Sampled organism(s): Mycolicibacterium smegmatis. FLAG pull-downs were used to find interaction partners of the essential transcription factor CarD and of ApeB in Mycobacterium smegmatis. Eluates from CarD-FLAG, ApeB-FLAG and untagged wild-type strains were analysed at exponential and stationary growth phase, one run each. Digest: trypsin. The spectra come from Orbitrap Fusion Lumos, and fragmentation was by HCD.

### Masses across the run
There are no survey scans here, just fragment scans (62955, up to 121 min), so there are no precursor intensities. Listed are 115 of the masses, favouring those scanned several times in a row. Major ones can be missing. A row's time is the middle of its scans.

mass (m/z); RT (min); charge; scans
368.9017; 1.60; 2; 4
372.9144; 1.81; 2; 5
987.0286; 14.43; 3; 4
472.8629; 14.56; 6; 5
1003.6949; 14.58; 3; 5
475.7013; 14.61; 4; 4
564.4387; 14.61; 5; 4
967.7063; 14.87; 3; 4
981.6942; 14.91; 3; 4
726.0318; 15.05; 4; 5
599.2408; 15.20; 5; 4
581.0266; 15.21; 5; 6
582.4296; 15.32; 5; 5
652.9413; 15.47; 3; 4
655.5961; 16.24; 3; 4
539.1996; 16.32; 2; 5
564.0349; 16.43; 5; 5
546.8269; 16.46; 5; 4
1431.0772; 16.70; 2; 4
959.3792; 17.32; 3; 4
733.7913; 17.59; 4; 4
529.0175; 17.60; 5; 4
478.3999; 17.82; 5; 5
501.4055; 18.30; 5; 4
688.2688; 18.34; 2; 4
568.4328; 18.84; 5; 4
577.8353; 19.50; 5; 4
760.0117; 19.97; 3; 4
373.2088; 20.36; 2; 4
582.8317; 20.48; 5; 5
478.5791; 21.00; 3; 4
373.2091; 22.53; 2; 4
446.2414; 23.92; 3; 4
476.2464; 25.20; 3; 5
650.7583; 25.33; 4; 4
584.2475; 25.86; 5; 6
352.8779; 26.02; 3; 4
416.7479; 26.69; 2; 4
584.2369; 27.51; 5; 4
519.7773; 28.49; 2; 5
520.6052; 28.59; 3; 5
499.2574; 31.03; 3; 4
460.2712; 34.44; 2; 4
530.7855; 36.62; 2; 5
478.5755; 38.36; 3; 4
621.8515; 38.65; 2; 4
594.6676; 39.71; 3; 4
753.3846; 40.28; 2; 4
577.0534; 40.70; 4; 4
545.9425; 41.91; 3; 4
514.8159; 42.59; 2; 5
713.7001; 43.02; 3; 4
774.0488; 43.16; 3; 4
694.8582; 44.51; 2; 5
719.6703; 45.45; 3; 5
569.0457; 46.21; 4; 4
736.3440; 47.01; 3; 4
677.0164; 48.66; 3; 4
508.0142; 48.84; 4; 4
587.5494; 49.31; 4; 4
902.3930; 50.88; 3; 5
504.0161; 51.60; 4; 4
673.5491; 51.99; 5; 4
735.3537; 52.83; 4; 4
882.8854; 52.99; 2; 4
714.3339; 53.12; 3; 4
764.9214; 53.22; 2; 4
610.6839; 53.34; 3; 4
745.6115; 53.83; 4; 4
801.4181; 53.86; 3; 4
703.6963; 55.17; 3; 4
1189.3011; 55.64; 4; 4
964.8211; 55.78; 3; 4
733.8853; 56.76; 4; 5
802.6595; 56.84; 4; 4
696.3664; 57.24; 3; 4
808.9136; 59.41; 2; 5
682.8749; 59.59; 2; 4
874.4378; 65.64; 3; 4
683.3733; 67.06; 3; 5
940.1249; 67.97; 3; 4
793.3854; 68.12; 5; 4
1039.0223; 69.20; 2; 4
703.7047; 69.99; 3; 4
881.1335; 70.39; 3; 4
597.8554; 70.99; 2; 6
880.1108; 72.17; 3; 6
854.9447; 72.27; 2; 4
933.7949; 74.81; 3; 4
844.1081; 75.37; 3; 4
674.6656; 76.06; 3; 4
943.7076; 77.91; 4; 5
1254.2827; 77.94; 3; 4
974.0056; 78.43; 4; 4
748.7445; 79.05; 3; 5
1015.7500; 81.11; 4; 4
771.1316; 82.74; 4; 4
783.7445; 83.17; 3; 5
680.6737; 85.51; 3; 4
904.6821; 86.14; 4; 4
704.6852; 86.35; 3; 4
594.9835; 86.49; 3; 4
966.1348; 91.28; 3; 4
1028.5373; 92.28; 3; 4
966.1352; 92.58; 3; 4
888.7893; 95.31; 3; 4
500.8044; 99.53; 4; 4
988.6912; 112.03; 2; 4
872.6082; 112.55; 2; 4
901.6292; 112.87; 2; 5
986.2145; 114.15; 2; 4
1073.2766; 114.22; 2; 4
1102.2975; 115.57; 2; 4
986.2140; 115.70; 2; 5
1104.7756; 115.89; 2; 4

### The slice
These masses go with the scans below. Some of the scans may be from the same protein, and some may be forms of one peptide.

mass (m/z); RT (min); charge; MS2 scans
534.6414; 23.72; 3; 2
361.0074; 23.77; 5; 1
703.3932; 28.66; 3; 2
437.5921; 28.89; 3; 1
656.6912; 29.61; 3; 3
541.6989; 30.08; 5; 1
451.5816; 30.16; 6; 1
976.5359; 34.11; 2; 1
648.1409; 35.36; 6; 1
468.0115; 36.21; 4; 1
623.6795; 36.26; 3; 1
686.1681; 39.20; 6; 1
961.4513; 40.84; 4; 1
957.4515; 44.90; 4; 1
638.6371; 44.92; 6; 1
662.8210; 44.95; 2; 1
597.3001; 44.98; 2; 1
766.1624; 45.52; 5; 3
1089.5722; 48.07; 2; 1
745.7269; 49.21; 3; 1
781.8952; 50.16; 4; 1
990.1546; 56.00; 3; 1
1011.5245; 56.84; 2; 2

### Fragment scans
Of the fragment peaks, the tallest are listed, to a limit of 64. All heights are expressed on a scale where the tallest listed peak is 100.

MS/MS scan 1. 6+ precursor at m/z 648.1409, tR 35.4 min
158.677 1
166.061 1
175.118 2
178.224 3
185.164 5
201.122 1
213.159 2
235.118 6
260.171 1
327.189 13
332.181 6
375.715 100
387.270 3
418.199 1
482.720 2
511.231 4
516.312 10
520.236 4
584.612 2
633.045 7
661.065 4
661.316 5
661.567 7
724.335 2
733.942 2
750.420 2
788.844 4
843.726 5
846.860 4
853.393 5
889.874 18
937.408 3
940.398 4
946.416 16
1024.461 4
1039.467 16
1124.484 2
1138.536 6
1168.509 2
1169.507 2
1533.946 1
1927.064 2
Assignments: no ion series assigned
Proposed peptide: no reliable match

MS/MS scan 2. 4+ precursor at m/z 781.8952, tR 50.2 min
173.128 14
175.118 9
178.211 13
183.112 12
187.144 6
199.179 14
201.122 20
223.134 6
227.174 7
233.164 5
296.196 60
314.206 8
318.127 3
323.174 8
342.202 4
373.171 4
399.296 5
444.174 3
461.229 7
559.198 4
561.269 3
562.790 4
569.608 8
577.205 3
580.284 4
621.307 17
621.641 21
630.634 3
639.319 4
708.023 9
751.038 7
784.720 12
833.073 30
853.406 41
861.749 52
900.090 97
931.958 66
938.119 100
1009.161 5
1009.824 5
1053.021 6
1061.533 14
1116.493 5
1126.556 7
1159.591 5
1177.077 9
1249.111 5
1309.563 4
Assignments: 175.12 is y1 +R | 223.13 is y3++ +NR | 323.17 is y5++ +AE | 461.23 is y7++ +FE | 561.27 is y9++ +AE | 639.32 is y10++ +R | 621.31 is y16+++ | 1061.53 is y18++ +FL | 708.02 is y18+++ | 751.04 is y19+++ +E | 784.72 is y20+++ +T | 861.75 is y23+++ +SGS | 900.09 is y24+++ +D | 1009.16 is y27+++ +TII | 201.12 is b2 +VT | 314.21 is b3 +I | 1053.02 is y18-NH3++ | 183.11 is b2-H2O | 296.20 is b3-H2O | 173.13 is a2 | 199.18 is internal II-CO | 227.17 is internal II | 318.13 is internal STE | 342.20 is internal IID | 373.17 is internal IDSG | 444.17 is internal EAEN | 621.64 is y16+++ isotope
Proposed peptide: VTIIDSGSTEFLPGSLTERAEFEAENRR
Probability correct: 0.99
Competing matches: none in contention

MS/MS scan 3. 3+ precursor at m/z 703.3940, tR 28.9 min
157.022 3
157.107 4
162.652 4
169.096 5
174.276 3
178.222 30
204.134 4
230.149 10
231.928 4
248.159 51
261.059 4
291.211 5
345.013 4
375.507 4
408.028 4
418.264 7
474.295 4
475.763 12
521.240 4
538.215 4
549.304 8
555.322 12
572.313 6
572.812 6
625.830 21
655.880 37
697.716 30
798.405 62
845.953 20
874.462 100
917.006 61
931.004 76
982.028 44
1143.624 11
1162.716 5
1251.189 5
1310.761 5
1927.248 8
Assignments: 248.16 is y2 +TK | 418.26 is y4 +GI | 549.30 is y5 +M | 1310.76 is y13 | 655.88 is y13++ | 555.32 is b5 | 798.41 is b8 +GGE | 625.83 is b13++ | 845.95 is b17++ | 874.46 is b18++ +G | 931.00 is b19++ +I | 230.15 is y2-H2O | 697.72 is precursor-NH3+++ | 169.10 is internal PA
Proposed peptide: RVVAEGGEPAAGRPVLMGITK
Probability correct: 0.90
Competing matches: none in contention

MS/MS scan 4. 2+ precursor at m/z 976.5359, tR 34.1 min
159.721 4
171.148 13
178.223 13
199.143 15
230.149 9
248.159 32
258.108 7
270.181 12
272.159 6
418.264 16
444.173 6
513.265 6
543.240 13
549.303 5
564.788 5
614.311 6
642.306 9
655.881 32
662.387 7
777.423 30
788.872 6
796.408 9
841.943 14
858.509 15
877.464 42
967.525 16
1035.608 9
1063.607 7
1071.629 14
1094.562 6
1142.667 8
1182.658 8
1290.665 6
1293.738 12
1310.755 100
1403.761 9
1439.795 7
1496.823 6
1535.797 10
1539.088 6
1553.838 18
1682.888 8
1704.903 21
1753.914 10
Compared with scan 3, this peptide measures about 156.10 Da lighter. The peaks in common include scan 3's y2, y4, y5, y13 and y13++. Moved by the same mass, divided by the ion's charge: that scan's b8 to 642.31 (b7 here), b18++ to 796.41 (b17++ here).
Assignments: 248.16 is y2 +TK | 418.26 is y4 +GI | 549.30 is y5 +M | 662.39 is y6 +L | 858.51 is y8 +PV | 1071.63 is y10 +GR | 1142.67 is y11 +A | 1310.76 is y13 +PA | 655.88 is y13++ | 1439.80 is y14 +E | 1496.82 is y15 +G | 1553.84 is y16 +G | 777.42 is y16++ | 1682.89 is y17 +E | 841.94 is y17++ | 1753.91 is y18 +A | 877.46 is y18++ | 199.14 is b2 +VV | 270.18 is b3 +A | 513.27 is b6 +EGG | 642.31 is b7 +E | 1094.56 is b12 | 1290.67 is b14 +PV | 1403.76 is b15 +L | 796.41 is b17++ +MG | 1704.90 is b18 +I | 230.15 is y2-H2O | 1293.74 is y13-NH3 | 171.15 is a2 | 614.31 is a7 | 967.53 is precursor-H2O++ | 258.11 is internal AEG | 272.16 is internal GIT
Proposed peptide: VVAEGGEPAAGRPVLMGITK
Probability correct: 0.99
Competing matches: none in contention

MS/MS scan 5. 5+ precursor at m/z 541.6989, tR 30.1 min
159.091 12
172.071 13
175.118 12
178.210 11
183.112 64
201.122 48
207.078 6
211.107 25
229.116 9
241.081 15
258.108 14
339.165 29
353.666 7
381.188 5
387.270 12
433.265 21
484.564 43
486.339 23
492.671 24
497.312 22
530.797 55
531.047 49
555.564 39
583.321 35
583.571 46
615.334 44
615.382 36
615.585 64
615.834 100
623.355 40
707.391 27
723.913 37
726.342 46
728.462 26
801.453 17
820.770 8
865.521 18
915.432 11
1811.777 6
Assignments: 175.12 is y1 +R | 387.27 is y3 +IV | 486.34 is y4 +V | 615.38 is y5 +E | 728.46 is y6 +I | 865.52 is y7 +H | 433.27 is y7++ | 497.31 is y8++ +K | 623.36 is y10++ +HD | 801.45 is y14++ | 707.39 is y18+++ | 229.12 is b2 +EV | 211.11 is b2-H2O | 339.17 is b3-H2O | 201.12 is a2 | 381.19 is internal HDK
Proposed peptide: EVQEVYRAQGVSIHDKHIEVIVR
Probability correct: 0.99
Competing matches: none in contention

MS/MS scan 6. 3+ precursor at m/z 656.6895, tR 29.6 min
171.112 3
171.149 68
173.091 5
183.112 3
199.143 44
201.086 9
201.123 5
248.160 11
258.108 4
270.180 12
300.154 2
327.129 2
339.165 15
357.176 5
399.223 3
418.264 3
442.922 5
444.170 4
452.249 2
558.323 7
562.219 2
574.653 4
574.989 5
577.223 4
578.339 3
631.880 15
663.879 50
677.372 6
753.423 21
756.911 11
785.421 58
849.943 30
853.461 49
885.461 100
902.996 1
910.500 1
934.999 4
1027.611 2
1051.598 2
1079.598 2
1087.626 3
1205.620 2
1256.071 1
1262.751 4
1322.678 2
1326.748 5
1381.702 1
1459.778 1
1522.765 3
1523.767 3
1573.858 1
Against scan 4, the neutral mass is about 15.99 Da heavier. Recurring here: that scan's b2, b3, y2 and y4. Shifted by that mass, divided by the ion's charge: scan 4's y10 to 1087.63, y13 to 1326.75, y13++ to 663.88, y16++ to 785.42, y17++ to 849.94.
Assignments: 248.16 is y2 +TK | 418.26 is y4 +GI | 1087.63 is y10 | 1326.75 is y13 +PAA | 663.88 is y13++ | 756.91 is y15++ +GE | 785.42 is y16++ +G | 849.94 is y17++ +E | 885.46 is y18++ +A | 935.00 is y19++ +V | 199.14 is b2 +VV | 270.18 is b3 +A | 399.22 is b4 +E | 201.12 is y4-NH3++ | 1262.75 is y13-CH4SO | 631.88 is y13-CH4SO++ | 753.42 is y16-CH4SO++ | 853.46 is y18-CH4SO++ | 903.00 is y19-CH4SO++ | 171.15 is a2 | 171.11 is internal VA | 173.09 is internal AE-CO | 201.09 is internal AE | 258.11 is internal AEG | 300.15 is internal VAE | 357.18 is internal VAEG
Proposed peptide: VVAEGGEPAAGRPVLM[Oxidation]GITK
Probability correct: 0.90
Competing matches: none in contention

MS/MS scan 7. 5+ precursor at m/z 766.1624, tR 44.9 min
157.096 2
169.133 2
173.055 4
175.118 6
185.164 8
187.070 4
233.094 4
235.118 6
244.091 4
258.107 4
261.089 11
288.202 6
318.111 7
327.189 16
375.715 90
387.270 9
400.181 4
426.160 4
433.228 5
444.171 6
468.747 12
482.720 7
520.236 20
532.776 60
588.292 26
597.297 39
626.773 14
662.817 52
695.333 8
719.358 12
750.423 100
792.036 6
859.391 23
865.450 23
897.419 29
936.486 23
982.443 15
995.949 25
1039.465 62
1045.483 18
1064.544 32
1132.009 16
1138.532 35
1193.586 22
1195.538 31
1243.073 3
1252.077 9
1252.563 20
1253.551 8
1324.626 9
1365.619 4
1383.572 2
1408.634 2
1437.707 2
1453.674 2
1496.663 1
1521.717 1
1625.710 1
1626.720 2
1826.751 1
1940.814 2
Assignments: 175.12 is y1 +R | 288.20 is y2 +L | 387.27 is y3 +V | 327.19 is y5++ +HE | 750.42 is y6 +P | 375.72 is y6++ | 865.45 is y7 +D | 433.23 is y7++ | 936.49 is y8 +A | 468.75 is y8++ | 1064.54 is y10 +GA | 532.78 is y10++ | 1193.59 is y11 +E | 597.30 is y11++ | 1324.63 is y12 +M | 662.82 is y12++ | 1437.71 is y13 +L | 719.36 is y13++ | 792.04 is y22+++ | 859.39 is y24+++ +SD | 695.33 is b6 | 982.44 is b9 +GTE | 1039.47 is b10 +G | 520.24 is b10++ | 1138.53 is b11 +V | 1453.67 is b14 +LSD | 1625.71 is b16 +GD | 995.95 is b19++ +HVE | 1045.48 is b20++ +V | 1195.54 is b23++ +GDQ | 1252.08 is b24++ +L | 588.29 is y11-H2O++ | 482.72 is b9-H2O++ | 1243.07 is b24-H2O++ | 185.16 is a2 | 157.10 is internal GV | 173.06 is internal DG | 187.07 is internal EG | 233.09 is internal ME-CO | 235.12 is internal PH | 244.09 is internal DQ | 258.11 is internal EGA | 261.09 is internal ME | 318.11 is internal MEG | 400.18 is internal VGDQ | 1626.72 is b16 isotope
Proposed peptide: VITHEDGTEGVLSDGDHVEVGDQLMEGAADPHEVLR
Probability correct: 0.99
Competing matches: none in contention

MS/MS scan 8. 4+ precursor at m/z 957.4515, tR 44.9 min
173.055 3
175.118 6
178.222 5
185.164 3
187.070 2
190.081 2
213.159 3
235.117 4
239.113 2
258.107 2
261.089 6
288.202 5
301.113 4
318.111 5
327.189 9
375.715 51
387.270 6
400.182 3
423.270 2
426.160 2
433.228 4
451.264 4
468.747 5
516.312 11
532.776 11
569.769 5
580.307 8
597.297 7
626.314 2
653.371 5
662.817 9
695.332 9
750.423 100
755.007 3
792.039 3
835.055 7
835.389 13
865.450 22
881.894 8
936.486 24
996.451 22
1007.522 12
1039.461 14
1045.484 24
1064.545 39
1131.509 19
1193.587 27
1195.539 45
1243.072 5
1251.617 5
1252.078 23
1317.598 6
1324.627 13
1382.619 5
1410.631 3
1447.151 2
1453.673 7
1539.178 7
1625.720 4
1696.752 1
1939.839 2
The same neutral mass as scan 7, at another charge and at about the same time. Recurring here: that scan's y8++, y10, y10++, y11, y11++, y12, y12++ and y22+++.
Assignments: 175.12 is y1 +R | 288.20 is y2 +L | 387.27 is y3 +V | 516.31 is y4 +E | 653.37 is y5 +H | 327.19 is y5++ | 750.42 is y6 +P | 375.72 is y6++ | 865.45 is y7 +D | 433.23 is y7++ | 936.49 is y8 +A | 468.75 is y8++ | 1007.52 is y9 +A | 1064.55 is y10 +G | 532.78 is y10++ | 1193.59 is y11 +E | 597.30 is y11++ | 1324.63 is y12 +M | 662.82 is y12++ | 792.04 is y22+++ | 213.16 is b2 +VI | 451.26 is b4 +TH | 580.31 is b5 +E | 695.33 is b6 +D | 1039.46 is b10 | 569.77 is b11++ +V | 1251.62 is b12 +L | 626.31 is b12++ | 1453.67 is b14 +SD | 1625.72 is b16 +GD | 881.89 is b17++ +H | 1045.48 is b20++ +VEV | 1131.51 is b22++ +GD | 1195.54 is b23++ +Q | 1252.08 is b24++ +L | 835.06 is b24+++ | 1317.60 is b25++ +M | 1410.63 is b27++ +EG | 1539.18 is b30++ +AAD | 835.39 is b8-H2O | 1243.07 is b24-H2O++ | 185.16 is a2 | 423.27 is a4 | 173.06 is internal DG | 187.07 is internal EG | 235.12 is internal PH | 239.11 is internal TH | 258.11 is internal EGA | 261.09 is internal ME | 301.11 is internal GDQ | 318.11 is internal MEG | 400.18 is internal VGDQ
Proposed peptide: VITHEDGTEGVLSDGDHVEVGDQLMEGAADPHEVLR
Probability correct: 0.99
Competing matches: none in contention

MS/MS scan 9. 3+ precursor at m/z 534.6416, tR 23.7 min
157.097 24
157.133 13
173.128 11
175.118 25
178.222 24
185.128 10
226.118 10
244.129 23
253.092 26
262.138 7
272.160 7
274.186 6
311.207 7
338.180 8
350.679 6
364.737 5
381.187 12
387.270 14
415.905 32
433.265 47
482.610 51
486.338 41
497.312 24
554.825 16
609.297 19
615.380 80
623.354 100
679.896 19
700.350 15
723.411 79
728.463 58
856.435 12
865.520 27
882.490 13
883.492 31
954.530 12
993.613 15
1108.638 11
Compared with scan 5, this peptide measures about 1102.56 Da lighter. The peaks in common include that scan's y3, y4, y5, y6, y7, y7++, y8++ and y10++.
Assignments: 175.12 is y1 +R | 274.19 is y2 +V | 387.27 is y3 +I | 486.34 is y4 +V | 615.38 is y5 +E | 728.46 is y6 +I | 364.74 is y6++ | 865.52 is y7 +H | 433.27 is y7++ | 993.61 is y8 +K | 497.31 is y8++ | 1108.64 is y9 +D | 554.83 is y9++ | 623.35 is y10++ +H | 679.90 is y11++ +I | 723.41 is y12++ +S | 482.61 is y12+++ | 157.10 is b2 +GV | 244.13 is b3 +S | 609.30 is b6 +IHD | 226.12 is b3-H2O | 856.44 is b8-H2O | 253.09 is internal HD | 338.18 is internal SIH | 381.19 is internal HDK
Proposed peptide: GVSIHDKHIEVIVR
Probability correct: 0.99
Competing matches: none in contention

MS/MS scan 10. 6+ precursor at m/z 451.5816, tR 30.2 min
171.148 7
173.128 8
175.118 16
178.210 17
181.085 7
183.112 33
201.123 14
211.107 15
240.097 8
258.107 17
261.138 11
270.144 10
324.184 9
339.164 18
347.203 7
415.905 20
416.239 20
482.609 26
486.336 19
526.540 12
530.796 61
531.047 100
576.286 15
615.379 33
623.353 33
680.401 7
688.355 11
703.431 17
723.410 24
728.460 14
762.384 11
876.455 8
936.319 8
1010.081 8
Same neutral mass as scan 5, at another charge and at about the same time. Recurring here: that scan's y1, y4, y5, y6 and y10++.
Assignments: 175.12 is y1 +R | 486.34 is y4 +VIV | 615.38 is y5 +E | 728.46 is y6 +I | 623.35 is y10++ | 415.91 is y10+++ | 723.41 is y12++ +SI | 482.61 is y12+++ | 211.11 is b2-H2O | 339.16 is b3-H2O | 201.12 is a2 | 416.24 is y10+++ isotope
Proposed peptide: EVQEVYRAQGVSIHDKHIEVIVR
Probability correct: 0.90
Competing matches: none in contention

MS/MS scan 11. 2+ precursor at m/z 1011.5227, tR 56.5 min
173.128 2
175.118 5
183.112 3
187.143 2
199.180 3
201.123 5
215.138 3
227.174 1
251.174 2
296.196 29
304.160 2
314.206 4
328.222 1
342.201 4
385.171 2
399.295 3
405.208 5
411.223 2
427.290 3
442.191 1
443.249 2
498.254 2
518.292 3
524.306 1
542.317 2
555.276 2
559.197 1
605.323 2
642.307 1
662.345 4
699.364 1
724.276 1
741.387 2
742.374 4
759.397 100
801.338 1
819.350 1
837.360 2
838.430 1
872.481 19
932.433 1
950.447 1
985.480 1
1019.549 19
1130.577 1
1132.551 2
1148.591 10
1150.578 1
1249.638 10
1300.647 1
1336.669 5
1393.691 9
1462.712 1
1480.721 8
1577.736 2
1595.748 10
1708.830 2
Compared with scan 2, this peptide measures about 1102.52 Da lighter. Shared peaks include scan 2's b2, b3 and y1.
Assignments: 175.12 is y1 +R | 304.16 is y2 +E | 405.21 is y3 +T | 518.29 is y4 +L | 605.32 is y5 +S | 662.35 is y6 +G | 759.40 is y7 +P | 872.48 is y8 +L | 1019.55 is y9 +F | 1148.59 is y10 +E | 1249.64 is y11 +T | 1336.67 is y12 +S | 1393.69 is y13 +G | 1480.72 is y14 +S | 1595.75 is y15 +D | 1708.83 is y16 +I | 201.12 is b2 +VT | 314.21 is b3 +I | 427.29 is b4 +I | 542.32 is b5 +D | 741.39 is y7-H2O | 742.37 is y7-NH3 | 1130.58 is y10-H2O | 1462.71 is y14-H2O | 1577.74 is y15-H2O | 183.11 is b2-H2O | 296.20 is b3-H2O | 524.31 is b5-H2O | 985.48 is b10-H2O | 1132.55 is b11-H2O | 173.13 is a2 | 399.30 is a4 | 187.14 is internal TI-CO | 199.18 is internal II-CO | 215.14 is internal TI | 227.17 is internal II | 328.22 is internal TII | 342.20 is internal IID | 443.25 is internal TIID
Proposed peptide: VTIIDSGSTEFLPGSLTER
Probability correct: 0.99
Competing matches: none in contention

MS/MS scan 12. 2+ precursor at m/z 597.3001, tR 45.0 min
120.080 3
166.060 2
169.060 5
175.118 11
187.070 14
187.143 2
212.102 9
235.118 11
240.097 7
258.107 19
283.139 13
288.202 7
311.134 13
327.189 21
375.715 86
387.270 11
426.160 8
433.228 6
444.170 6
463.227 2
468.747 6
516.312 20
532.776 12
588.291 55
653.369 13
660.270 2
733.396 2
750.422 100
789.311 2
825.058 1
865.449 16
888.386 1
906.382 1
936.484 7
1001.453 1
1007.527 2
Against scan 7, this peptide measures about 2633.19 Da lighter. Shared peaks include that scan's y5++, y6, y6++, y7, y7++, y8, y8++ and y10++.
Assignments: 175.12 is y1 +R | 288.20 is y2 +L | 387.27 is y3 +V | 516.31 is y4 +E | 653.37 is y5 +H | 327.19 is y5++ | 750.42 is y6 +P | 375.72 is y6++ | 865.45 is y7 +D | 433.23 is y7++ | 936.48 is y8 +A | 468.75 is y8++ | 1007.53 is y9 +A | 532.78 is y10++ +G | 187.07 is b2 +EG | 258.11 is b3 +A | 444.17 is b5 +AD | 733.40 is y6-NH3 | 169.06 is b2-H2O | 240.10 is b3-H2O | 311.13 is b4-H2O | 426.16 is b5-H2O | 660.27 is b7-H2O | 789.31 is b8-H2O | 888.39 is b9-H2O | 588.29 is precursor-H2O++ | 235.12 is internal PH | 463.23 is internal PHEV
Proposed peptide: EGAADPHEVLR
Probability correct: 0.99
Competing matches: none in contention

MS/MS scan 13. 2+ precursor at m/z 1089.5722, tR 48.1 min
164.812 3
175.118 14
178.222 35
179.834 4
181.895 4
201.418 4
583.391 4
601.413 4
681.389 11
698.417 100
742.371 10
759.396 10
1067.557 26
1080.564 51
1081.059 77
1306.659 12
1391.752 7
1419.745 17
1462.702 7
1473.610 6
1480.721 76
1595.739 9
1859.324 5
Compared with scan 11, the neutral mass is about 156.10 Da heavier. The peaks in common include that scan's y1, y7, y14 and y15. Moved by the same mass: that scan's b4 to 583.39 (b5 here), b5 to 698.42 (b6 here).
Assignments: 175.12 is y1 +R | 759.40 is y7 | 1480.72 is y14 | 1595.74 is y15 +D | 583.39 is b5 | 698.42 is b6 +D | 1306.66 is b12 | 1419.75 is b13 +L | 742.37 is y7-NH3 | 1462.70 is y14-H2O | 681.39 is b6-NH3 | 1391.75 is a13 | 1080.56 is precursor-H2O++ | 1081.06 is precursor-NH3++
Proposed peptide: RVTIIDSGSTEFLPGSLTER
Probability correct: 0.90
Competing matches: none in contention

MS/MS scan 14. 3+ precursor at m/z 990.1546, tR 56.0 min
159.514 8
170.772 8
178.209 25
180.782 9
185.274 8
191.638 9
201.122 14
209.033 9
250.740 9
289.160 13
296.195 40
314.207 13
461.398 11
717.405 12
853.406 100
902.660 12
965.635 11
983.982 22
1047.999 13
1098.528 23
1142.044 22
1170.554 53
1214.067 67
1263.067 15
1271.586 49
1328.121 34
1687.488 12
Assignments: 289.16 is y2 +NR | 853.41 is y15++ | 1048.00 is y18++ +EFL | 1098.53 is y19++ +T | 1142.04 is y20++ +S | 1170.55 is y21++ +G | 1214.07 is y22++ +S | 1271.59 is y23++ +D | 1328.12 is y24++ +I | 201.12 is b2 +VT | 314.21 is b3 +I | 1263.07 is y23-NH3++ | 296.20 is b3-H2O
Proposed peptide: VTIIDSGSTEFLPGSLTERAEFEAENR
Probability correct: 0.90
Competing matches: none in contention

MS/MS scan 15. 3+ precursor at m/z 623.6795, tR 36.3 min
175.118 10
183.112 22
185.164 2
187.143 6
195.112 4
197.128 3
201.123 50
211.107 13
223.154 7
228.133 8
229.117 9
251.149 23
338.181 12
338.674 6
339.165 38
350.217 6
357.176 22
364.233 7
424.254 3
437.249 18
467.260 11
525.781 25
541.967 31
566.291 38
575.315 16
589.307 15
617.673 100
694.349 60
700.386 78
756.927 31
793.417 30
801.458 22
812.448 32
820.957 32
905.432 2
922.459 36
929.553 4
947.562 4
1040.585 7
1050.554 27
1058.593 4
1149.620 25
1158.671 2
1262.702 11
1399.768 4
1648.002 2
Assignments: 175.12 is y1 +R | 338.18 is y2 +Y | 437.25 is y3 +V | 566.29 is y4 +E | 694.35 is y5 +Q | 793.42 is y6 +V | 922.46 is y7 +E | 1050.55 is y8 +K | 525.78 is y8++ | 1149.62 is y9 +V | 575.32 is y9++ | 1262.70 is y10 +L | 1399.77 is y11 +H | 700.39 is y11++ | 756.93 is y12++ +I | 820.96 is y13++ +Q | 229.12 is b2 +EV | 357.18 is b3 +Q | 947.56 is b8 | 338.67 is y5-H2O++ | 905.43 is y7-NH3 | 812.45 is y13-NH3++ | 211.11 is b2-H2O | 339.17 is b3-H2O | 589.31 is b5-H2O | 801.46 is b7-H2O | 929.55 is b8-H2O | 1058.59 is b9-H2O | 201.12 is a2 | 617.67 is precursor-H2O+++ | 223.15 is internal IH-CO | 228.13 is internal VQ | 251.15 is internal IH | 350.22 is internal HLV | 364.23 is internal IHL
Proposed peptide: EVQIHLVKEVQEVYR
Probability correct: 0.99
Competing matches: none in contention

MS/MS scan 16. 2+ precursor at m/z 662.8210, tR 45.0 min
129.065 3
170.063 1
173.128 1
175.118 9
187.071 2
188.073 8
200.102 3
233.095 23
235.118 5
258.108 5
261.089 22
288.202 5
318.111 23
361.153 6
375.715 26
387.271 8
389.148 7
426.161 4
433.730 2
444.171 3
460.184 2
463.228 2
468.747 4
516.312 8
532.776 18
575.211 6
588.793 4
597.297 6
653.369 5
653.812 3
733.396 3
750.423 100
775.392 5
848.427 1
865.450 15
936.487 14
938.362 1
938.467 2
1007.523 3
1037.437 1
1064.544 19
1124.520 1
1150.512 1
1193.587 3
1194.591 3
Compared with scan 12, this peptide measures about 131.04 Da heavier. Shared peaks include that scan's y5, y6, y6++, y7, y8, y8++, y9 and y10++. Shifted by that mass: scan 12's b2 to 318.11 (b3 here), b3 to 389.15 (b4 here), b5 to 575.21 (b6 here).
Assignments: 175.12 is y1 +R | 288.20 is y2 +L | 387.27 is y3 +V | 516.31 is y4 +E | 653.37 is y5 +H | 750.42 is y6 +P | 375.72 is y6++ | 865.45 is y7 +D | 936.49 is y8 +A | 468.75 is y8++ | 1007.52 is y9 +A | 1064.54 is y10 +G | 532.78 is y10++ | 1193.59 is y11 +E | 597.30 is y11++ | 261.09 is b2 +ME | 318.11 is b3 +G | 389.15 is b4 +A | 460.18 is b5 +A | 575.21 is b6 +D | 938.36 is b9 +PHE | 1037.44 is b10 +V | 1150.51 is b11 +L | 733.40 is y6-NH3 | 848.43 is y7-NH3 | 233.10 is a2 | 361.15 is a4 | 653.81 is precursor-H2O++ | 129.07 is internal GA | 187.07 is internal EG | 200.10 is internal GAA | 235.12 is internal PH | 258.11 is internal EGA | 463.23 is internal PHEV | 1194.59 is y11 isotope
Proposed peptide: MEGAADPHEVLR
Probability correct: 0.99
Competing matches: none in contention

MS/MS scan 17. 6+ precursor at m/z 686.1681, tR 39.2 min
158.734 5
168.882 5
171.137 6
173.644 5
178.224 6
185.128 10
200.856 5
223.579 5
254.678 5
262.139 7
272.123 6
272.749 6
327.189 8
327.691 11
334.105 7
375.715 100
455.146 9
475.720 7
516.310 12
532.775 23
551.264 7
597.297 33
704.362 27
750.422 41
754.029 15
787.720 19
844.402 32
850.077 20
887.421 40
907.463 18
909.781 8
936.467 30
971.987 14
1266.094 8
Relative to scan 8, this peptide measures about 285.19 Da heavier. Shared peaks include that scan's y4, y5++, y6, y6++, y10++ and y11++.
Assignments: 516.31 is y4 | 327.19 is y5++ +H | 750.42 is y6 +P | 375.72 is y6++ | 532.78 is y10++ | 597.30 is y11++ +E | 704.36 is b13++ | 754.03 is b21+++ | 1266.09 is b24++ +VGD | 844.40 is b24+++ | 272.12 is internal VGD | 334.11 is internal M[Oxidation]EG
Proposed peptide: LRVITHEDGTEGVLSDGDHVEVGDQLM[Oxidation]EGAADPHEVLR
Probability correct: 0.60
Competing matches: none in contention

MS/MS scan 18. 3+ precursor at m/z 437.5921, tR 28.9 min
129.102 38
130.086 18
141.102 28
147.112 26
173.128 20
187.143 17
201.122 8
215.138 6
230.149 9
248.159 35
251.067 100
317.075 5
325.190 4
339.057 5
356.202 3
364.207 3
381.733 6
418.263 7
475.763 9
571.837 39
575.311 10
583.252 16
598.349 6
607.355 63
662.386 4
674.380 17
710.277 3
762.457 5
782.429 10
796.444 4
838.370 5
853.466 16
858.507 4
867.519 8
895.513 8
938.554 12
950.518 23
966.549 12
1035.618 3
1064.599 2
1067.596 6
Compared with scan 4, this peptide measures about 641.30 Da lighter. Recurring here: scan 4's y2, y4, y6 and y8. Moved by the same mass, divided by the ion's charge: that scan's b15 to 762.46 (b8 here), b17++ to 475.76 (b10++ here).
Assignments: 147.11 is y1 +K | 248.16 is y2 +T | 418.26 is y4 +GI | 662.39 is y6 +LM | 858.51 is y8 +PV | 571.84 is y11++ +AGR | 607.36 is y12++ +A | 325.19 is b7++ | 762.46 is b8 +L | 381.73 is b8++ | 950.52 is b10 +MG | 475.76 is b10++ | 129.10 is y1-H2O | 130.09 is y1-NH3 | 230.15 is y2-H2O | 201.12 is y4-NH3++ | 598.35 is y12-H2O++ | 141.10 is a2 | 187.14 is internal IT-CO | 215.14 is internal IT | 356.20 is internal AAGR
Proposed peptide: PAAGRPVLMGITK
Probability correct: 0.99
Competing matches: none in contention

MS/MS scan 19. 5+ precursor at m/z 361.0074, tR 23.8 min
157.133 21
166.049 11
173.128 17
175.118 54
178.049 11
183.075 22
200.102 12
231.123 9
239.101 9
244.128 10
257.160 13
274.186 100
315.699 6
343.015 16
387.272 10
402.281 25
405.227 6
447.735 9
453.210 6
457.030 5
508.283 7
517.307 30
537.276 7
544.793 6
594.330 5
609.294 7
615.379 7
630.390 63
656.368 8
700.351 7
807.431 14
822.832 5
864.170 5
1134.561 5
Against scan 9, the neutral mass is about 199.10 Da heavier. Shared peaks include that scan's y1, y2, y3 and y5.
Assignments: 175.12 is y1 +R | 274.19 is y2 +V | 387.27 is y3 +I | 615.38 is y5 +EV | 200.10 is b2 +AQ | 537.28 is b10++ | 257.16 is y2-NH3 | 183.08 is b2-NH3 | 244.13 is internal DK | 453.21 is internal SIHD | 508.28 is internal KHIE
Proposed peptide: AQGVSIHDKHIEVIVR
Probability correct: 0.90
Competing matches: none in contention

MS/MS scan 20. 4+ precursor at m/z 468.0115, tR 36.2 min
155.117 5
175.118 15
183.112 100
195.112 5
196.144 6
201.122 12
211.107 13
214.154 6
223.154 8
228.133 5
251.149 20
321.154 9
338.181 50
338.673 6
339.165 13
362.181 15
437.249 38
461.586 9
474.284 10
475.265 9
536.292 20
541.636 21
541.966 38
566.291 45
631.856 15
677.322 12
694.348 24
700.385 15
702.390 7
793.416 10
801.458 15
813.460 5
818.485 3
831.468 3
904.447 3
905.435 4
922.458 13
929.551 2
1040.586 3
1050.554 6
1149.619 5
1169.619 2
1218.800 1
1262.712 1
The same neutral mass as scan 15, at another charge and at about the same time. Recurring here: that scan's y4, y5, y6, y7, y8, y9, y10 and y11++.
Assignments: 175.12 is y1 +R | 338.18 is y2 +Y | 437.25 is y3 +V | 566.29 is y4 +E | 694.35 is y5 +Q | 793.42 is y6 +V | 922.46 is y7 +E | 1050.55 is y8 +K | 1149.62 is y9 +V | 1262.71 is y10 +L | 631.86 is y10++ | 700.39 is y11++ +H | 474.28 is b8++ | 321.15 is y2-NH3 | 677.32 is y5-NH3 | 338.67 is y5-H2O++ | 904.45 is y7-H2O | 905.44 is y7-NH3 | 211.11 is b2-H2O | 339.17 is b3-H2O | 702.39 is b6-H2O | 801.46 is b7-H2O | 929.55 is b8-H2O | 201.12 is a2 | 223.15 is internal IH-CO | 228.13 is internal VQ | 251.15 is internal IH
Proposed peptide: EVQIHLVKEVQEVYR
Probability correct: 0.99
Competing matches: none in contention

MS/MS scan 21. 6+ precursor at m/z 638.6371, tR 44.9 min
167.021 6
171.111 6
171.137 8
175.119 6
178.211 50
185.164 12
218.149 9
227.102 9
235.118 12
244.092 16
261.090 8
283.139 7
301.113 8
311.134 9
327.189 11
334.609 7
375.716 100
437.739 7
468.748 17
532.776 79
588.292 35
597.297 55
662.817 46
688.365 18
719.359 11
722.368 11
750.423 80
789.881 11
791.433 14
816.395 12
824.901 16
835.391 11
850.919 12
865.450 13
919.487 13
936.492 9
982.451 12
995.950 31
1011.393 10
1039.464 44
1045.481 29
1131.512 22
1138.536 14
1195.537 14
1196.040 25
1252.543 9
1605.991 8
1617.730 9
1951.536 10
The same neutral mass as scan 8, in a different charge state and at about the same time. Shared peaks include that scan's y6, y6++, y7, y8, y8++, y10++, y11++ and y12++.
Assignments: 175.12 is y1 +R | 327.19 is y5++ | 750.42 is y6 +P | 375.72 is y6++ | 865.45 is y7 +D | 936.49 is y8 +A | 468.75 is y8++ | 532.78 is y10++ +GA | 597.30 is y11++ +E | 662.82 is y12++ +M | 719.36 is y13++ +L | 982.45 is b9 | 1039.46 is b10 +G | 1138.54 is b11 +V | 995.95 is b19++ | 1045.48 is b20++ +V | 1131.51 is b22++ +GD | 1195.54 is b23++ +Q | 588.29 is y11-H2O++ | 835.39 is b8-H2O | 185.16 is a2 | 235.12 is internal PH | 244.09 is internal DQ | 261.09 is internal ME | 301.11 is internal GDQ | 1196.04 is b23++ isotope
Proposed peptide: VITHEDGTEGVLSDGDHVEVGDQLMEGAADPHEVLR
Probability correct: 0.90
Competing matches: none in contention

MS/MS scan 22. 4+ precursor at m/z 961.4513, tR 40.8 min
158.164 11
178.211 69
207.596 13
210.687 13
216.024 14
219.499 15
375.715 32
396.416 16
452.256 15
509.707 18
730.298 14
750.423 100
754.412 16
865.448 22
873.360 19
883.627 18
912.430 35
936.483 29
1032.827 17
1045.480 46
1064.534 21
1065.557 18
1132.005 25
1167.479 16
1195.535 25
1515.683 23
Compared with scan 21, this peptide measures about 16.00 Da heavier. Shared peaks include that scan's b20++, b23++, y6, y6++, y7 and y8.
Assignments: 750.42 is y6 | 375.72 is y6++ | 865.45 is y7 +D | 936.48 is y8 +A | 1064.53 is y10 +GA | 1045.48 is b20++ | 1195.54 is b23++ +GDQ
Proposed peptide: VITHEDGTEGVLSDGDHVEVGDQLM[Oxidation]EGAADPHEVLR
Probability correct: 0.60
Competing matches: none in contention

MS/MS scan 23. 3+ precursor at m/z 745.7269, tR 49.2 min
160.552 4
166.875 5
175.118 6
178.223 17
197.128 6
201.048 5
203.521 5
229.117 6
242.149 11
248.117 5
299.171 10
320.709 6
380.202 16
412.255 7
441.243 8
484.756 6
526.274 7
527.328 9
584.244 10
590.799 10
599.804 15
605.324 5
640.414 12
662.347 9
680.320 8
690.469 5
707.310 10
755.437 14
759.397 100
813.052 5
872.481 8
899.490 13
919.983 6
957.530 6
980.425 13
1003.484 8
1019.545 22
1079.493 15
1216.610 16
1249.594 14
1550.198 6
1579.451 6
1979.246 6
Relative to scan 13, this peptide measures about 57.03 Da heavier. Recurring here: that scan's y1 and y7. Shifted by that mass: that scan's b5 to 640.41, b6 to 755.44.
Assignments: 175.12 is y1 +R | 605.32 is y5 | 662.35 is y6 +G | 759.40 is y7 +P | 380.20 is y7++ | 872.48 is y8 +L | 1019.55 is y9 +F | 527.33 is b4 | 640.41 is b5 +I | 320.71 is b5++ | 755.44 is b6 +D | 899.49 is b8 +SG | 1216.61 is b11 +STE | 441.24 is b8-H2O++ | 484.76 is b9-H2O++ | 599.80 is b11-H2O++ | 229.12 is internal ID
Proposed peptide: [Carbamidomethyl]-RVTIIDSGSTEFLPGSLTER
Probability correct: 0.65
Competing matches: none in contention

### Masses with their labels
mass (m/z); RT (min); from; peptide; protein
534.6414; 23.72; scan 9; GVSIHDKHIEVIVR; rpoC
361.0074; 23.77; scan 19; AQGVSIHDKHIEVIVR; rpoC
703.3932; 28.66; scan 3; RVVAEGGEPAAGRPVLMGITK; rpoC
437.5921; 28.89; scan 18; PAAGRPVLMGITK; rpoC
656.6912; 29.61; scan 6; VVAEGGEPAAGRPVLM[Oxidation]GITK; rpoC
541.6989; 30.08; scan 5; EVQEVYRAQGVSIHDKHIEVIVR; rpoC
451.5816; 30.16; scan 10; EVQEVYRAQGVSIHDKHIEVIVR; rpoC
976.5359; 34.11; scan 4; VVAEGGEPAAGRPVLMGITK; rpoC
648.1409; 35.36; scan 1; not assigned; -
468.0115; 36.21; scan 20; EVQIHLVKEVQEVYR; rpoC
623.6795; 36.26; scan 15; EVQIHLVKEVQEVYR; rpoC
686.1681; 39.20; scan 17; LRVITHEDGTEGVLSDGDHVEVGDQLM[Oxidation]EGAADPHEVLR (uncertain); rpoC, if the peptide is right
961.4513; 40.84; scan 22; VITHEDGTEGVLSDGDHVEVGDQLM[Oxidation]EGAADPHEVLR (uncertain); rpoC, if the peptide is right
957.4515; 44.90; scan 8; VITHEDGTEGVLSDGDHVEVGDQLMEGAADPHEVLR; rpoC
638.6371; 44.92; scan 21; VITHEDGTEGVLSDGDHVEVGDQLMEGAADPHEVLR; rpoC
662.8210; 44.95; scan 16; MEGAADPHEVLR; rpoC
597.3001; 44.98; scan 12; EGAADPHEVLR; rpoC
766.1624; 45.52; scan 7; VITHEDGTEGVLSDGDHVEVGDQLMEGAADPHEVLR; rpoC
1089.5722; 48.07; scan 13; RVTIIDSGSTEFLPGSLTER; rpoC
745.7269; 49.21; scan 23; [Carbamidomethyl]-RVTIIDSGSTEFLPGSLTER (uncertain); rpoC, if the peptide is right
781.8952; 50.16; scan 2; VTIIDSGSTEFLPGSLTERAEFEAENRR; rpoC
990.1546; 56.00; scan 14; VTIIDSGSTEFLPGSLTERAEFEAENR; rpoC
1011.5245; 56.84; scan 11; VTIIDSGSTEFLPGSLTER; rpoC

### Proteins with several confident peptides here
- Scans 2, 3, 4, 5, 6, 7, 8, 9, 10, 11, 12, 13, 14, 15, 16, 18, 19, 20 and 21: 14 peptides of DNA-directed RNA polymerase subunit beta' (rpoC, A0QS66). These scans cover residues 1089-1124, 1130-1160 and 1165-1213 of its 1317 residues. Scans 17, 22 and 23 may belong here too.